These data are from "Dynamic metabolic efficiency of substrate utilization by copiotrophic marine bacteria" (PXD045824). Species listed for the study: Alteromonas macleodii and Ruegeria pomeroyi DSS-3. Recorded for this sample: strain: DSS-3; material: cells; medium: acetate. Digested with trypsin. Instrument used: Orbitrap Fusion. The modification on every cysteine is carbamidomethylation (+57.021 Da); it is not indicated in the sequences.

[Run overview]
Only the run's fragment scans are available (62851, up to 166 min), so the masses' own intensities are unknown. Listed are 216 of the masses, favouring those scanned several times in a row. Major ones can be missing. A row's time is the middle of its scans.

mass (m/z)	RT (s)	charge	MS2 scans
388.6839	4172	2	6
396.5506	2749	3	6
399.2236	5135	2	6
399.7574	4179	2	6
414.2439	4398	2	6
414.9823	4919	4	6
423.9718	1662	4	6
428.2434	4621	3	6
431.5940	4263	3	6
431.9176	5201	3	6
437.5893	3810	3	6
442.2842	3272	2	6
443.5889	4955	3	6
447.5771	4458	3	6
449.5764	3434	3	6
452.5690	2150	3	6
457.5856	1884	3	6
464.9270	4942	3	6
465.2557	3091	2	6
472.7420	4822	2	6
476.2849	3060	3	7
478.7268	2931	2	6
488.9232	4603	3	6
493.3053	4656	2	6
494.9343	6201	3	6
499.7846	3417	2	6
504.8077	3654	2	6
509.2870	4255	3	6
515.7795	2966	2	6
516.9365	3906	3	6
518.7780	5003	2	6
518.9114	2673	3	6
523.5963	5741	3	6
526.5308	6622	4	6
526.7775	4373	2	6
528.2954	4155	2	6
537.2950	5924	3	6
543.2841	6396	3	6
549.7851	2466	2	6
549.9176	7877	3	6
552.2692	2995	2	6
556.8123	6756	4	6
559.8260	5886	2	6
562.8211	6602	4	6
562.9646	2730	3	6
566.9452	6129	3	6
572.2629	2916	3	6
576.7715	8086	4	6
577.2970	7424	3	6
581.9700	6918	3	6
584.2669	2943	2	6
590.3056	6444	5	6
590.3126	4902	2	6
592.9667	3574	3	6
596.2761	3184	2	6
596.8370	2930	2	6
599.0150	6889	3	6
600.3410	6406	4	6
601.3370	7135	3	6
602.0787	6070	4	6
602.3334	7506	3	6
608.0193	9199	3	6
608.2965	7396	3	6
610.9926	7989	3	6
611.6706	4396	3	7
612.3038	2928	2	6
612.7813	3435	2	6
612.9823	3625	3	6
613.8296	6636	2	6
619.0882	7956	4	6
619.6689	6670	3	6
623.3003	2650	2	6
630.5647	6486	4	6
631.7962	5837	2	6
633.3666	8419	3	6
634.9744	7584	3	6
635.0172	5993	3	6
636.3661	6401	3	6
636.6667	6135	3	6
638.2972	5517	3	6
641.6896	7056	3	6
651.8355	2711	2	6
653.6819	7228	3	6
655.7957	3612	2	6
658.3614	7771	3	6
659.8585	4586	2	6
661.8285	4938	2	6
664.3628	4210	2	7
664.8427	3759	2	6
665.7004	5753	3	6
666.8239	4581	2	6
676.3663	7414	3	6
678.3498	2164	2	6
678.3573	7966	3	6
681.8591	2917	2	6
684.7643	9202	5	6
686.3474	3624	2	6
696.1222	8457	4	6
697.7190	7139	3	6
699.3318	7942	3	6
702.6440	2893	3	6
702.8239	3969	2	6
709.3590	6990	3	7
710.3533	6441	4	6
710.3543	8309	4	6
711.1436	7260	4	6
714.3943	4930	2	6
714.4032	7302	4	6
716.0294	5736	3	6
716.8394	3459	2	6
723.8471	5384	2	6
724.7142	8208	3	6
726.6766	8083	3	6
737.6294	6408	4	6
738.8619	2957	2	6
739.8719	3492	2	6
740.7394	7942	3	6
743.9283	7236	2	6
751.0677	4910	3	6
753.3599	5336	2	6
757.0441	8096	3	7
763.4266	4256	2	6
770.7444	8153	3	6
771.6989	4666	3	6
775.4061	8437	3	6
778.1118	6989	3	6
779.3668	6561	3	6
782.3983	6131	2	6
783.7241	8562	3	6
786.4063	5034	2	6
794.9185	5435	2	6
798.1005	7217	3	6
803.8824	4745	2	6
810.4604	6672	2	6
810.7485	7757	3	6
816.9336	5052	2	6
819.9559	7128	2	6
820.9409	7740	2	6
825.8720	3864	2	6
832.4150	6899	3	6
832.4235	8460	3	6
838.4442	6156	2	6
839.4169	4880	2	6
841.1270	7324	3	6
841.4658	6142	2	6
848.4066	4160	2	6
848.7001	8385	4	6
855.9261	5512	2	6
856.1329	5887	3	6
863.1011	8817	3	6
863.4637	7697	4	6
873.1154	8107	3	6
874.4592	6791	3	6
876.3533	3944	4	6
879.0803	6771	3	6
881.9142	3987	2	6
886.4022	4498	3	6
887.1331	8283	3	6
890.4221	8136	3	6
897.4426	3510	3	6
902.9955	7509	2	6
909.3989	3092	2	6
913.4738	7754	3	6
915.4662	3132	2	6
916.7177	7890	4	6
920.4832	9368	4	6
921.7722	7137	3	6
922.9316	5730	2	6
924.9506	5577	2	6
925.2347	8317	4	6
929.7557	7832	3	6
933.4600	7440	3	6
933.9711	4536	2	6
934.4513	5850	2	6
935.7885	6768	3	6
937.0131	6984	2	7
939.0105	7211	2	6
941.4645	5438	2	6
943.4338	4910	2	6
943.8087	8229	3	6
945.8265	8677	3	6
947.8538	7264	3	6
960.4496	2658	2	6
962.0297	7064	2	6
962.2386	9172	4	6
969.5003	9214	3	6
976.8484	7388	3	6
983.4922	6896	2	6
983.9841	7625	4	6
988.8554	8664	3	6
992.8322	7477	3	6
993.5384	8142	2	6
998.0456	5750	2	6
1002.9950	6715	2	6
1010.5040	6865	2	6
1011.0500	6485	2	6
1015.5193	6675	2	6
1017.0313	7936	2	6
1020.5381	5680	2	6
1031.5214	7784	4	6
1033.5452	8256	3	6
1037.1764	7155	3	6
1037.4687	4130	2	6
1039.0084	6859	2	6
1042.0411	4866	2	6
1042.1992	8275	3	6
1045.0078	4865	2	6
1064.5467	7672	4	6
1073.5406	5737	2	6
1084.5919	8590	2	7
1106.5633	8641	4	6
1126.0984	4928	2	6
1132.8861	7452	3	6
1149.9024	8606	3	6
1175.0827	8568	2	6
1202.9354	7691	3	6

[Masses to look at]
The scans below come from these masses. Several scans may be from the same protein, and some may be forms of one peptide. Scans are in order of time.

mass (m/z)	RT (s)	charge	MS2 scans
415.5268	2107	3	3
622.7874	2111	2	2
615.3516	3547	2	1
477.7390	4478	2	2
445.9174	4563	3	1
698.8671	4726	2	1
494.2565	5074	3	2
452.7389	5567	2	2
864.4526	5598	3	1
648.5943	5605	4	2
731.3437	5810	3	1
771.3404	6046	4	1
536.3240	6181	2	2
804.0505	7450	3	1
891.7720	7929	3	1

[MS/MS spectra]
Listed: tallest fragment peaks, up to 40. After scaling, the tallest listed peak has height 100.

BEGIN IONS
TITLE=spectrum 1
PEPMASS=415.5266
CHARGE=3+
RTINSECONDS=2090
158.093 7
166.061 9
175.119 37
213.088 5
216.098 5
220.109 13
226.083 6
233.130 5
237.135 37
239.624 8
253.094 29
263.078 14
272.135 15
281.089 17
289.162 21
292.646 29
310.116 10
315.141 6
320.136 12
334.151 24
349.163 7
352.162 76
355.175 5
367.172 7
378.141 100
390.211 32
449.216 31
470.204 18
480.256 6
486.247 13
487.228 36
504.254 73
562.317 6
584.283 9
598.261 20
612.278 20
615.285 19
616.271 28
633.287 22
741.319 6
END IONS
Ranked matches:
* VHDPYENTNR, 99%
Identified fragments: 175.119 -> y1 | 289.162 -> y2 | 390.211 -> y3 | 504.254 -> y4 | 237.135 -> b2 | 352.162 -> b3 | 449.216 -> b4 | 612.278 -> b5 | 741.319 -> b6 | 158.093 -> y1-NH3 | 272.135 -> y2-NH3 | 486.247 -> y4-H2O | 487.228 -> y4-NH3 | 615.285 -> y5-H2O | 616.271 -> y5-NH3 | 334.151 -> b3-H2O | 584.283 -> a5 | 213.088 -> internal-DP | 216.098 -> internal-NT | 253.094 -> internal-HD

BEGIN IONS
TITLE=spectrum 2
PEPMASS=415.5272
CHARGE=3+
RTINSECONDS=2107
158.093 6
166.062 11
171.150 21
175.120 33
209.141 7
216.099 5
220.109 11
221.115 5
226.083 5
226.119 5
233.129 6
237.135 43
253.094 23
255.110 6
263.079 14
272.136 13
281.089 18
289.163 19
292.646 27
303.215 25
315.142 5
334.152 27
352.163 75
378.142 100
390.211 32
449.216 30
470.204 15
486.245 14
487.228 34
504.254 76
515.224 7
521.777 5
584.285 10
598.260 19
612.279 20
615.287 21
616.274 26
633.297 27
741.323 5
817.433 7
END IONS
The same precursor as scan 1 and at about the same time. Recurring here: that scan's b3, b4, b5, b6, y1, y2, y3 and y4.
Ranked matches:
* VHDPYENTNR, 99%
Identified fragments: 175.120 -> y1 | 289.163 -> y2 | 390.211 -> y3 | 504.254 -> y4 | 633.297 -> y5 | 237.135 -> b2 | 352.163 -> b3 | 449.216 -> b4 | 612.279 -> b5 | 741.323 -> b6 | 158.093 -> y1-NH3 | 272.136 -> y2-NH3 | 486.245 -> y4-H2O | 487.228 -> y4-NH3 | 615.287 -> y5-H2O | 616.274 -> y5-NH3 | 334.152 -> b3-H2O | 209.141 -> a2 | 584.285 -> a5 | 216.099 -> internal-NT | 253.094 -> internal-HD

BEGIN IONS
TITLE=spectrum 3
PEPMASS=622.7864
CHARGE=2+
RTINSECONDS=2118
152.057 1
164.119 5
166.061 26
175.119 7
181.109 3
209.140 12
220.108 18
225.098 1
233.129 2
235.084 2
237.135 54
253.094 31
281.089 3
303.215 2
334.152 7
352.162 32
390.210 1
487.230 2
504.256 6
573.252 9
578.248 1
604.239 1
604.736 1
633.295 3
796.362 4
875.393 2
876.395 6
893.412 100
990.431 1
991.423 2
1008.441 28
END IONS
The same neutral mass as scan 1, in a different charge state and at about the same time. Recurring here: scan 1's b2, b3, y1, y3 and y4.
Ranked matches:
* VHDPYENTNR, 99%
Identified fragments: 175.119 -> y1 | 390.210 -> y3 | 504.256 -> y4 | 633.295 -> y5 | 796.362 -> y6 | 893.412 -> y7 | 1008.441 -> y8 | 573.252 -> y9^2 | 237.135 -> b2 | 352.162 -> b3 | 487.230 -> y4-NH3 | 990.431 -> y8-H2O | 334.152 -> b3-H2O | 209.140 -> a2 | 225.098 -> internal-HD-CO | 253.094 -> internal-HD

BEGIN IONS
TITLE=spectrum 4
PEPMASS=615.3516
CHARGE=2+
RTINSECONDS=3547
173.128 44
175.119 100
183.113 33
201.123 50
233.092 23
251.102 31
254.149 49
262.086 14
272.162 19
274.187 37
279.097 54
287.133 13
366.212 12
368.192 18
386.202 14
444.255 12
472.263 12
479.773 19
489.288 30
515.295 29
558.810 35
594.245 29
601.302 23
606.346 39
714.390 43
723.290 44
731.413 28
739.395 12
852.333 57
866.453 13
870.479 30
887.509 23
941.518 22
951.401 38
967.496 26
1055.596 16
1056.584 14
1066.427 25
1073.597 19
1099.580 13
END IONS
Ranked matches:
* LSAAGVIETGRR, 99%
Identified fragments: 175.119 -> y1 | 489.288 -> y4 | 731.413 -> y6 | 366.212 -> y6^2 | 887.509 -> y8 | 444.255 -> y8^2 | 479.773 -> y9^2 | 515.295 -> y10^2 | 558.810 -> y11^2 | 201.123 -> b2 | 272.162 -> b3 | 1055.596 -> b11 | 472.263 -> y4-NH3 | 601.302 -> y5-NH3 | 714.390 -> y6-NH3 | 870.479 -> y8-NH3 | 941.518 -> y9-NH3 | 1099.580 -> y11-NH3 | 183.113 -> b2-H2O | 254.149 -> b3-H2O | 173.128 -> a2 | 606.346 -> prec-H2O^2 | 287.133 -> internal-SAAG
Probable second peptide in the scan: YDVEECMQR (2+), giving 279.097 -> b2 | 594.245 -> y4 | 723.290 -> y5 | 852.333 -> y6 | 951.401 -> y7 | 1066.427 -> y8

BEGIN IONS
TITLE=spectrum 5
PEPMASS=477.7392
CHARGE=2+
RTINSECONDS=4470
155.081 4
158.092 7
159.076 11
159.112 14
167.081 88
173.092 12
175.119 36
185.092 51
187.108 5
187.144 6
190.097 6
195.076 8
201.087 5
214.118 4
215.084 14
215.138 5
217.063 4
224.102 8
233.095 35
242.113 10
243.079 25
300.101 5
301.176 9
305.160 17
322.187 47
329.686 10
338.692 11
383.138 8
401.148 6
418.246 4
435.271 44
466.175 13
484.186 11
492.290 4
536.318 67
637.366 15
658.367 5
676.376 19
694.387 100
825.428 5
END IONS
Ranked matches:
* EMGTTLFR, 99%
Identified fragments: 175.119 -> y1 | 322.187 -> y2 | 435.271 -> y3 | 536.318 -> y4 | 637.366 -> y5 | 694.387 -> y6 | 825.428 -> y7 | 158.092 -> y1-NH3 | 305.160 -> y2-NH3 | 418.246 -> y3-NH3 | 676.376 -> y6-H2O | 338.692 -> y6-H2O^2 | 243.079 -> b2-H2O | 300.101 -> b3-H2O | 401.148 -> b4-H2O | 233.095 -> a2 | 159.076 -> internal-GT | 187.144 -> internal-TL-CO | 215.138 -> internal-TL

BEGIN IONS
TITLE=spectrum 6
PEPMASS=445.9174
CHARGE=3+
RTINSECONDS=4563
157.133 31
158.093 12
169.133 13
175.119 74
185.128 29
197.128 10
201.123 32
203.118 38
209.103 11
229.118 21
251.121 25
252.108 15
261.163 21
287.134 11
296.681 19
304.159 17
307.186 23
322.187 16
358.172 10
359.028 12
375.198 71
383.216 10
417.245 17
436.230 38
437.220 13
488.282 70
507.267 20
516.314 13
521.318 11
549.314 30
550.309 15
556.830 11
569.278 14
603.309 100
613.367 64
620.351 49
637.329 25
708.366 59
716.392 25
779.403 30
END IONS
Ranked matches:
* LAHNLAIDLAER, 99%
Identified fragments: 175.119 -> y1 | 304.159 -> y2 | 375.198 -> y3 | 488.282 -> y4 | 603.309 -> y5 | 716.392 -> y6 | 185.128 -> b2 | 322.187 -> b3 | 436.230 -> b4 | 549.314 -> b5 | 620.351 -> b6 | 158.093 -> y1-NH3 | 287.134 -> y2-NH3 | 358.172 -> y3-NH3 | 157.133 -> a2 | 521.318 -> a5 | 201.123 -> internal-ID-CO | 209.103 -> internal-AH | 229.118 -> internal-ID | 252.108 -> internal-HN

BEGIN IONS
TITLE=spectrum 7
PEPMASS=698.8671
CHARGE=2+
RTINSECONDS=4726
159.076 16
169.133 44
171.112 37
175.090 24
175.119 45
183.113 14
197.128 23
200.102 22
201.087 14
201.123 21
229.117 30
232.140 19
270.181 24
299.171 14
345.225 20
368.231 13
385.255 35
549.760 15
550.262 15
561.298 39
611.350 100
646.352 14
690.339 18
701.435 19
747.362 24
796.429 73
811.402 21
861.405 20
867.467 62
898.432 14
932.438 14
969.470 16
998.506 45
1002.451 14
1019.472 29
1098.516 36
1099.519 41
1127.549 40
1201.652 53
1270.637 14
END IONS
Ranked matches:
* GIVEMAGQPEPLR, 99%
Identified fragments: 175.119 -> y1 | 385.255 -> y3 | 611.350 -> y5 | 796.429 -> y7 | 867.467 -> y8 | 998.506 -> y9 | 1127.549 -> y10 | 171.112 -> b2 | 270.181 -> b3 | 368.231 -> y3-NH3 | 201.123 -> internal-VE-CO | 229.117 -> internal-VE

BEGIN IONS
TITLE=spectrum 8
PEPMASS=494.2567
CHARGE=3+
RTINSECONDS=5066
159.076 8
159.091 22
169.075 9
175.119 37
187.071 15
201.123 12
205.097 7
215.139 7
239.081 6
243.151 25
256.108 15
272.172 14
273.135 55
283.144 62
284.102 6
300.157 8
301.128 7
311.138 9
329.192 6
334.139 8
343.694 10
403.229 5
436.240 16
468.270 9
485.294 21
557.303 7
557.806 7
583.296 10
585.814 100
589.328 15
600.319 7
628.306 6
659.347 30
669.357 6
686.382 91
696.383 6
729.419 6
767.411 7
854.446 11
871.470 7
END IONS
Ranked matches:
* YFGELSALDGRPR, 99%
Identified fragments: 175.119 -> y1 | 272.172 -> y2 | 485.294 -> y4 | 243.151 -> y4^2 | 600.319 -> y5 | 871.470 -> y8 | 436.240 -> y8^2 | 557.303 -> y10^2 | 585.814 -> y11^2 | 659.347 -> y12^2 | 311.138 -> b2 | 468.270 -> y4-NH3 | 583.296 -> y5-NH3 | 696.383 -> y6-NH3 | 767.411 -> y7-NH3 | 854.446 -> y8-NH3 | 283.144 -> a2 | 159.076 -> internal-SA | 187.071 -> internal-GE | 201.123 -> internal-LS | 205.097 -> internal-FG | 300.157 -> internal-GEL | 334.139 -> internal-FGE | 557.806 -> y10^2+i

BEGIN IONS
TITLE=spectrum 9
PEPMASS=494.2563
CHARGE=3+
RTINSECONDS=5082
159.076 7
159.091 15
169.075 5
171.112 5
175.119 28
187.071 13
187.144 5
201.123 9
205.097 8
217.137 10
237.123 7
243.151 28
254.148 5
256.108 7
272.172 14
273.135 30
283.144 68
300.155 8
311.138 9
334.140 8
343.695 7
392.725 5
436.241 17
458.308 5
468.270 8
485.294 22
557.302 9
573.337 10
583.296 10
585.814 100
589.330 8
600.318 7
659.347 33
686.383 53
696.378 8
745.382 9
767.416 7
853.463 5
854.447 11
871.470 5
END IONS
Same precursor as scan 8 and at about the same time. Recurring here: scan 8's y4, y4^2, y5, y8, y8^2, y10^2, y11^2 and y12^2.
Ranked matches:
* YFGELSALDGRPR, 99%
Identified fragments: 175.119 -> y1 | 272.172 -> y2 | 485.294 -> y4 | 243.151 -> y4^2 | 600.318 -> y5 | 392.725 -> y7^2 | 871.470 -> y8 | 436.241 -> y8^2 | 557.302 -> y10^2 | 585.814 -> y11^2 | 659.347 -> y12^2 | 311.138 -> b2 | 468.270 -> y4-NH3 | 583.296 -> y5-NH3 | 696.378 -> y6-NH3 | 767.416 -> y7-NH3 | 853.463 -> y8-H2O | 854.447 -> y8-NH3 | 283.144 -> a2 | 159.076 -> internal-SA | 187.071 -> internal-GE | 201.123 -> internal-LS | 205.097 -> internal-FG | 300.155 -> internal-GEL | 334.140 -> internal-FGE

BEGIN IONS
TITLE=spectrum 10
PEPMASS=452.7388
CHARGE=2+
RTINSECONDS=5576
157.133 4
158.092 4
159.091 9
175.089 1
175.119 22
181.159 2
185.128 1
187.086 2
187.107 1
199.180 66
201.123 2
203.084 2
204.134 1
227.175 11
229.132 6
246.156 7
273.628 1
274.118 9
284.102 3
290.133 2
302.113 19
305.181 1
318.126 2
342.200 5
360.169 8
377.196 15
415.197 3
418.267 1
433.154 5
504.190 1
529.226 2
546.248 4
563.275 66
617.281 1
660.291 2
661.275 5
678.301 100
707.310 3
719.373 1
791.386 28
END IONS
Ranked matches:
* LLDWMAR, 99%
Identified fragments: 175.119 -> y1 | 246.156 -> y2 | 377.196 -> y3 | 563.275 -> y4 | 678.301 -> y5 | 791.386 -> y6 | 227.175 -> b2 | 342.200 -> b3 | 158.092 -> y1-NH3 | 229.132 -> y2-NH3 | 360.169 -> y3-NH3 | 546.248 -> y4-NH3 | 273.628 -> y4-NH3^2 | 660.291 -> y5-H2O | 661.275 -> y5-NH3 | 199.180 -> a2 | 175.089 -> internal-MA-CO | 203.084 -> internal-MA | 274.118 -> internal-DW-CO | 290.133 -> internal-WM-CO | 302.113 -> internal-DW | 318.126 -> internal-WM | 415.197 -> internal-LDW | 433.154 -> internal-DWM | 504.190 -> internal-DWMA | 159.091 -> immonium W

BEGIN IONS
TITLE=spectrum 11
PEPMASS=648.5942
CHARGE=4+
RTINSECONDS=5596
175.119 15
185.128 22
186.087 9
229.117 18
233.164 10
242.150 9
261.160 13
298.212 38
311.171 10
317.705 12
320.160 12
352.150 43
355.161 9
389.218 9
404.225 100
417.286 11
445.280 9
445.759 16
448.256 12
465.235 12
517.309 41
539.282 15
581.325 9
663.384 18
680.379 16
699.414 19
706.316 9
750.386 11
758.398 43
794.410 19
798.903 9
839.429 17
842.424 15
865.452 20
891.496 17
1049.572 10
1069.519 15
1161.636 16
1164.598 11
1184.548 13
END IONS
Ranked matches:
* QLKPGGVLDPSPTHDAIANYIGATR, 90%
Identified fragments: 175.119 -> y1 | 404.225 -> y4 | 517.309 -> y5 | 680.379 -> y6 | 794.410 -> y7 | 865.452 -> y8 | 1049.572 -> y10 | 1164.598 -> y11 | 750.386 -> y14^2 | 842.424 -> y16^2 | 242.150 -> b2 | 663.384 -> b7-NH3 | 891.496 -> b9-NH3 | 445.759 -> b9-H2O^2 | 798.903 -> b16-NH3^2 | 185.128 -> internal-AI | 186.087 -> internal-AN | 229.117 -> internal-LD | 311.171 -> internal-PGGV | 539.282 -> internal-PGGVLD

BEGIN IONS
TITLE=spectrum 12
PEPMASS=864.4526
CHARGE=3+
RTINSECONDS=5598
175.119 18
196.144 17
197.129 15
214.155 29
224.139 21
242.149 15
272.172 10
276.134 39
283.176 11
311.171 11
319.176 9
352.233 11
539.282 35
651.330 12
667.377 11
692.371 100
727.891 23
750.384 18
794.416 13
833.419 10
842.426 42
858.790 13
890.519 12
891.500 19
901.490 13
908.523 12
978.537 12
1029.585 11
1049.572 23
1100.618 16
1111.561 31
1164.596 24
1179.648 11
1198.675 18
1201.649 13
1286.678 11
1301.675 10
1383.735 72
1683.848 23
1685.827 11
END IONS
Same neutral mass as scan 11, in a different charge state and at about the same time. Recurring here: that scan's b2, y1, y7, y10, y11, y14^2 and y16^2.
Ranked matches:
* QLKPGGVLDPSPTHDAIANYIGATR, 90%
Identified fragments: 175.119 -> y1 | 794.416 -> y7 | 978.537 -> y9 | 1049.572 -> y10 | 1164.596 -> y11 | 651.330 -> y12^2 | 750.384 -> y14^2 | 1683.848 -> y16 | 842.426 -> y16^2 | 1111.561 -> y22^2 | 242.149 -> b2 | 908.523 -> b9 | 833.419 -> y16-H2O^2 | 224.139 -> b2-H2O | 352.233 -> b3-H2O | 891.500 -> b9-NH3 | 214.155 -> a2 | 858.790 -> prec-NH3^3 | 283.176 -> internal-KPG | 311.171 -> internal-PGGV | 539.282 -> internal-PGGVLD

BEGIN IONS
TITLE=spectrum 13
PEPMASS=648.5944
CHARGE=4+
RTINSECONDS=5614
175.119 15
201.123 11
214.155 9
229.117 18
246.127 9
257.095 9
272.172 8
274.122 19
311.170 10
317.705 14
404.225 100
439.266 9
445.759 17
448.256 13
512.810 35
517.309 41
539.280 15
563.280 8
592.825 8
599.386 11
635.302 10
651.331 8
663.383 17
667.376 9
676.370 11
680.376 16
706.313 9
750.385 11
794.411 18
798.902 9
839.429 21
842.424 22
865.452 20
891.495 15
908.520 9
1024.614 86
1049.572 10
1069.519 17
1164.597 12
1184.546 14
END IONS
Same precursor as scan 11 and at about the same time. Recurring here: scan 11's y5, y6, y7, y8, y10, y11, y14^2 and y16^2.
Ranked matches:
* QLKPGGVLDPSPTHDAIANYIGATR, 90%
Identified fragments: 175.119 -> y1 | 404.225 -> y4 | 517.309 -> y5 | 680.376 -> y6 | 794.411 -> y7 | 865.452 -> y8 | 1049.572 -> y10 | 1164.597 -> y11 | 651.331 -> y12^2 | 750.385 -> y14^2 | 842.424 -> y16^2 | 908.520 -> b9 | 663.383 -> b7-NH3 | 891.495 -> b9-NH3 | 445.759 -> b9-H2O^2 | 798.902 -> b16-NH3^2 | 214.155 -> a2 | 201.123 -> internal-LD-CO | 229.117 -> internal-LD | 311.170 -> internal-PGGV | 539.280 -> internal-PGGVLD

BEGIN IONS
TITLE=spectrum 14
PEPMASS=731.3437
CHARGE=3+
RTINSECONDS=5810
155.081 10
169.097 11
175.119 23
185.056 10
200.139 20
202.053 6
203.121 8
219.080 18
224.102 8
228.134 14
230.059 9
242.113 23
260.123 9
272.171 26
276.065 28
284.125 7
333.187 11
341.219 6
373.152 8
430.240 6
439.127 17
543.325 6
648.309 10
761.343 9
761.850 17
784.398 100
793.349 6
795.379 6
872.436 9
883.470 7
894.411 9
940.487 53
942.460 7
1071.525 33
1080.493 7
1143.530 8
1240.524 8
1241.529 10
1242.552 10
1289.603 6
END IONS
Ranked matches:
* DIDGFSAMGLSFNATTQNFR, 50%
* RPFDTIAMVDWSGGNDTGPR, 10%
* other, 40%
Different peptides fit this precursor.
Identified fragments, taking the likeliest candidate: 175.119 -> y1 | 1241.529 -> b12 | 648.309 -> y5-NH3
Probable second peptide in the scan: CDYLDPALCWTGCKDTGR (3+), giving 276.065 -> b2 | 333.187 -> y3 | 439.127 -> b3 | 894.411 -> y8 | 1080.493 -> y9 | 1240.524 -> y10

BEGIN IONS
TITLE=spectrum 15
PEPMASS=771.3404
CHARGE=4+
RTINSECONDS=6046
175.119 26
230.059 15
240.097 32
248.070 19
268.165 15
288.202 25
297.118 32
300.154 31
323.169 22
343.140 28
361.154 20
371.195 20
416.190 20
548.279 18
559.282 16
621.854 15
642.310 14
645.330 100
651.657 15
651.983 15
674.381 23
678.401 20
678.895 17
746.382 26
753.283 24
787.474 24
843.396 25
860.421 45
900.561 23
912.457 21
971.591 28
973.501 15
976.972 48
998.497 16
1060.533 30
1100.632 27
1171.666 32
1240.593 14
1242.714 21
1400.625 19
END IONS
Ranked matches: not identified

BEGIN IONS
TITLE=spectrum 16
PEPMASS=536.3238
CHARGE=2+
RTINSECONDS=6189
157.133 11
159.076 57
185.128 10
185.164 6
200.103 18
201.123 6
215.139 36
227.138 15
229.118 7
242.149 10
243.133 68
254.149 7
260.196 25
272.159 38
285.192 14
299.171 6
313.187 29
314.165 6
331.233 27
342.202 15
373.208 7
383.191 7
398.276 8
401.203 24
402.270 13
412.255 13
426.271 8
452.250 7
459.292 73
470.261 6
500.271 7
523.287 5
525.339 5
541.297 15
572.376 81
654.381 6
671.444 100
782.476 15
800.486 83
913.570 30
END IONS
Ranked matches:
* SALEVIGAALK, 99%
Identified fragments: 260.196 -> y2 | 331.233 -> y3 | 402.270 -> y4 | 459.292 -> y5 | 572.376 -> y6 | 671.444 -> y7 | 800.486 -> y8 | 913.570 -> y9 | 159.076 -> b2 | 272.159 -> b3 | 401.203 -> b4 | 500.271 -> b5 | 782.476 -> y8-H2O | 254.149 -> b3-H2O | 383.191 -> b4-H2O | 373.208 -> a4 | 157.133 -> internal-AL-CO | 185.128 -> internal-AL | 200.103 -> internal-GAA | 201.123 -> internal-EV-CO | 215.139 -> internal-LE-CO | 229.118 -> internal-EV | 242.149 -> internal-IGA | 243.133 -> internal-LE | 313.187 -> internal-IGAA | 342.202 -> internal-LEV

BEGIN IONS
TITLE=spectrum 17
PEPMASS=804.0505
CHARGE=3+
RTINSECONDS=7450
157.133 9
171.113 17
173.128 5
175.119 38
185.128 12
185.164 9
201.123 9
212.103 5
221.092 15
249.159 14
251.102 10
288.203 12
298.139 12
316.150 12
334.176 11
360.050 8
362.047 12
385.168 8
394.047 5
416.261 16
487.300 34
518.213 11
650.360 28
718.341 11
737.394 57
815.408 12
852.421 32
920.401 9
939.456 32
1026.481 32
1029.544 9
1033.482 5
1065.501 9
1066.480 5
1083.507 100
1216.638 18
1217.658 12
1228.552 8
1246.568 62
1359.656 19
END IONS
Ranked matches:
* GLYSDTVDSILYGSSDSYAQLR, 99%
Identified fragments: 175.119 -> y1 | 288.203 -> y2 | 416.261 -> y3 | 487.300 -> y4 | 650.360 -> y5 | 737.394 -> y6 | 852.421 -> y7 | 939.456 -> y8 | 1026.481 -> y9 | 1083.507 -> y10 | 1246.568 -> y11 | 1359.656 -> y12 | 171.113 -> b2 | 334.176 -> b3 | 1065.501 -> y10-H2O | 1066.480 -> y10-NH3 | 1228.552 -> y11-H2O | 718.341 -> b7-H2O | 920.401 -> b9-H2O | 1033.482 -> b10-H2O | 173.128 -> internal-TV-CO | 201.123 -> internal-TV | 221.092 -> internal-YG | 251.102 -> internal-YS | 298.139 -> internal-DTV-H2O | 316.150 -> internal-DTV

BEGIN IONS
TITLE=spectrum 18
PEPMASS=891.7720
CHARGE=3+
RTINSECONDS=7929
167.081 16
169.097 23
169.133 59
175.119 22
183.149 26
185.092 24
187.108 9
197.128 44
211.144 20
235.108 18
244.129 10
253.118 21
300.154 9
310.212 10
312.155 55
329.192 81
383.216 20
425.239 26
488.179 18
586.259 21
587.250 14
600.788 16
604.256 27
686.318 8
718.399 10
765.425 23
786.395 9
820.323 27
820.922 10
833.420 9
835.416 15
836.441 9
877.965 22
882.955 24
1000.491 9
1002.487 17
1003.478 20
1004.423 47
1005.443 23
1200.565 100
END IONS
Ranked matches:
* EGFGNVVVEALAQGTPVLATDCDGPR with an M+1 precursor, 60%
* other, 40%
Identified fragments: 175.119 -> y1 | 329.192 -> y3 | 820.323 -> y7 | 1200.565 -> y11 | 600.788 -> y11^2 | 1002.487 -> b10 | 488.179 -> b5-NH3 | 586.259 -> b6-H2O | 587.250 -> b6-NH3 | 686.318 -> b7-NH3 | 300.154 -> internal-VEA | 310.212 -> internal-PVL

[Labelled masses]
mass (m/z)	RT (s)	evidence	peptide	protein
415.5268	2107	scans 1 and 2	VHDPYENTNR	VacJ lipoprotein, putative (Q5LM37)
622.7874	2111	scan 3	VHDPYENTNR	VacJ lipoprotein, putative (Q5LM37)
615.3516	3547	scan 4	LSAAGVIETGRR	Transcriptional regulator, Crp/Fnr family (Q5LL23)
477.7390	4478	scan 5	EMGTTLFR	VacJ lipoprotein, putative (Q5LM37)
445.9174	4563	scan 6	LAHNLAIDLAER	Transcriptional regulator, Crp/Fnr family (Q5LL23)
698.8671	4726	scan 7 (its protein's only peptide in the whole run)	GIVEMAGQPEPLR	Glycosyl transferase, group 1 family protein (Q5LT81) (rests on one peptide)
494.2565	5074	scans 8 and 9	YFGELSALDGRPR	Transcriptional regulator, Crp/Fnr family (Q5LL23)
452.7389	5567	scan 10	LLDWMAR	Transcriptional regulator, Crp/Fnr family (Q5LL23)
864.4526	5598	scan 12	QLKPGGVLDPSPTHDAIANYIGATR	Transcriptional regulator, Crp/Fnr family (Q5LL23)
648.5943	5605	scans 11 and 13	QLKPGGVLDPSPTHDAIANYIGATR	Transcriptional regulator, Crp/Fnr family (Q5LL23)
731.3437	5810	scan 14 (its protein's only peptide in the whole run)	DIDGFSAMGLSFNATTQNFR (uncertain)	Membrane protein, putative (Q5LL38), if the peptide is right (rests on one peptide)
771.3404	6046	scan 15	unlabelled	-
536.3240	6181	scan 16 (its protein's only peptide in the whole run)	SALEVIGAALK	Endoribonuclease L-PSP family protein (Q5LUP8) (rests on one peptide)
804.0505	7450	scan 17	GLYSDTVDSILYGSSDSYAQLR	VacJ lipoprotein, putative (Q5LM37)
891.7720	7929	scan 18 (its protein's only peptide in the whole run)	EGFGNVVVEALAQGTPVLATDCDGPR with an M+1 precursor (uncertain)	Glycosyl transferase, group 1 family protein (Q5LT81), if the peptide is right (rests on one peptide)

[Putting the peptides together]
- Scans 1, 2, 3, 5 and 17: 3 peptides of VacJ lipoprotein, putative (SPO3727, Q5LM37). These scans cover residues 36-45, 102-109 and 202-223 of its 268 residues.
- Scans 4, 6, 8, 9, 10, 11, 12 and 13: 5 peptides of Transcriptional regulator, Crp/Fnr family (SPOA0206, Q5LL23). These scans cover residues 88-100, 120-126, 130-141, 174-198 and 208-219 of its 233 residues.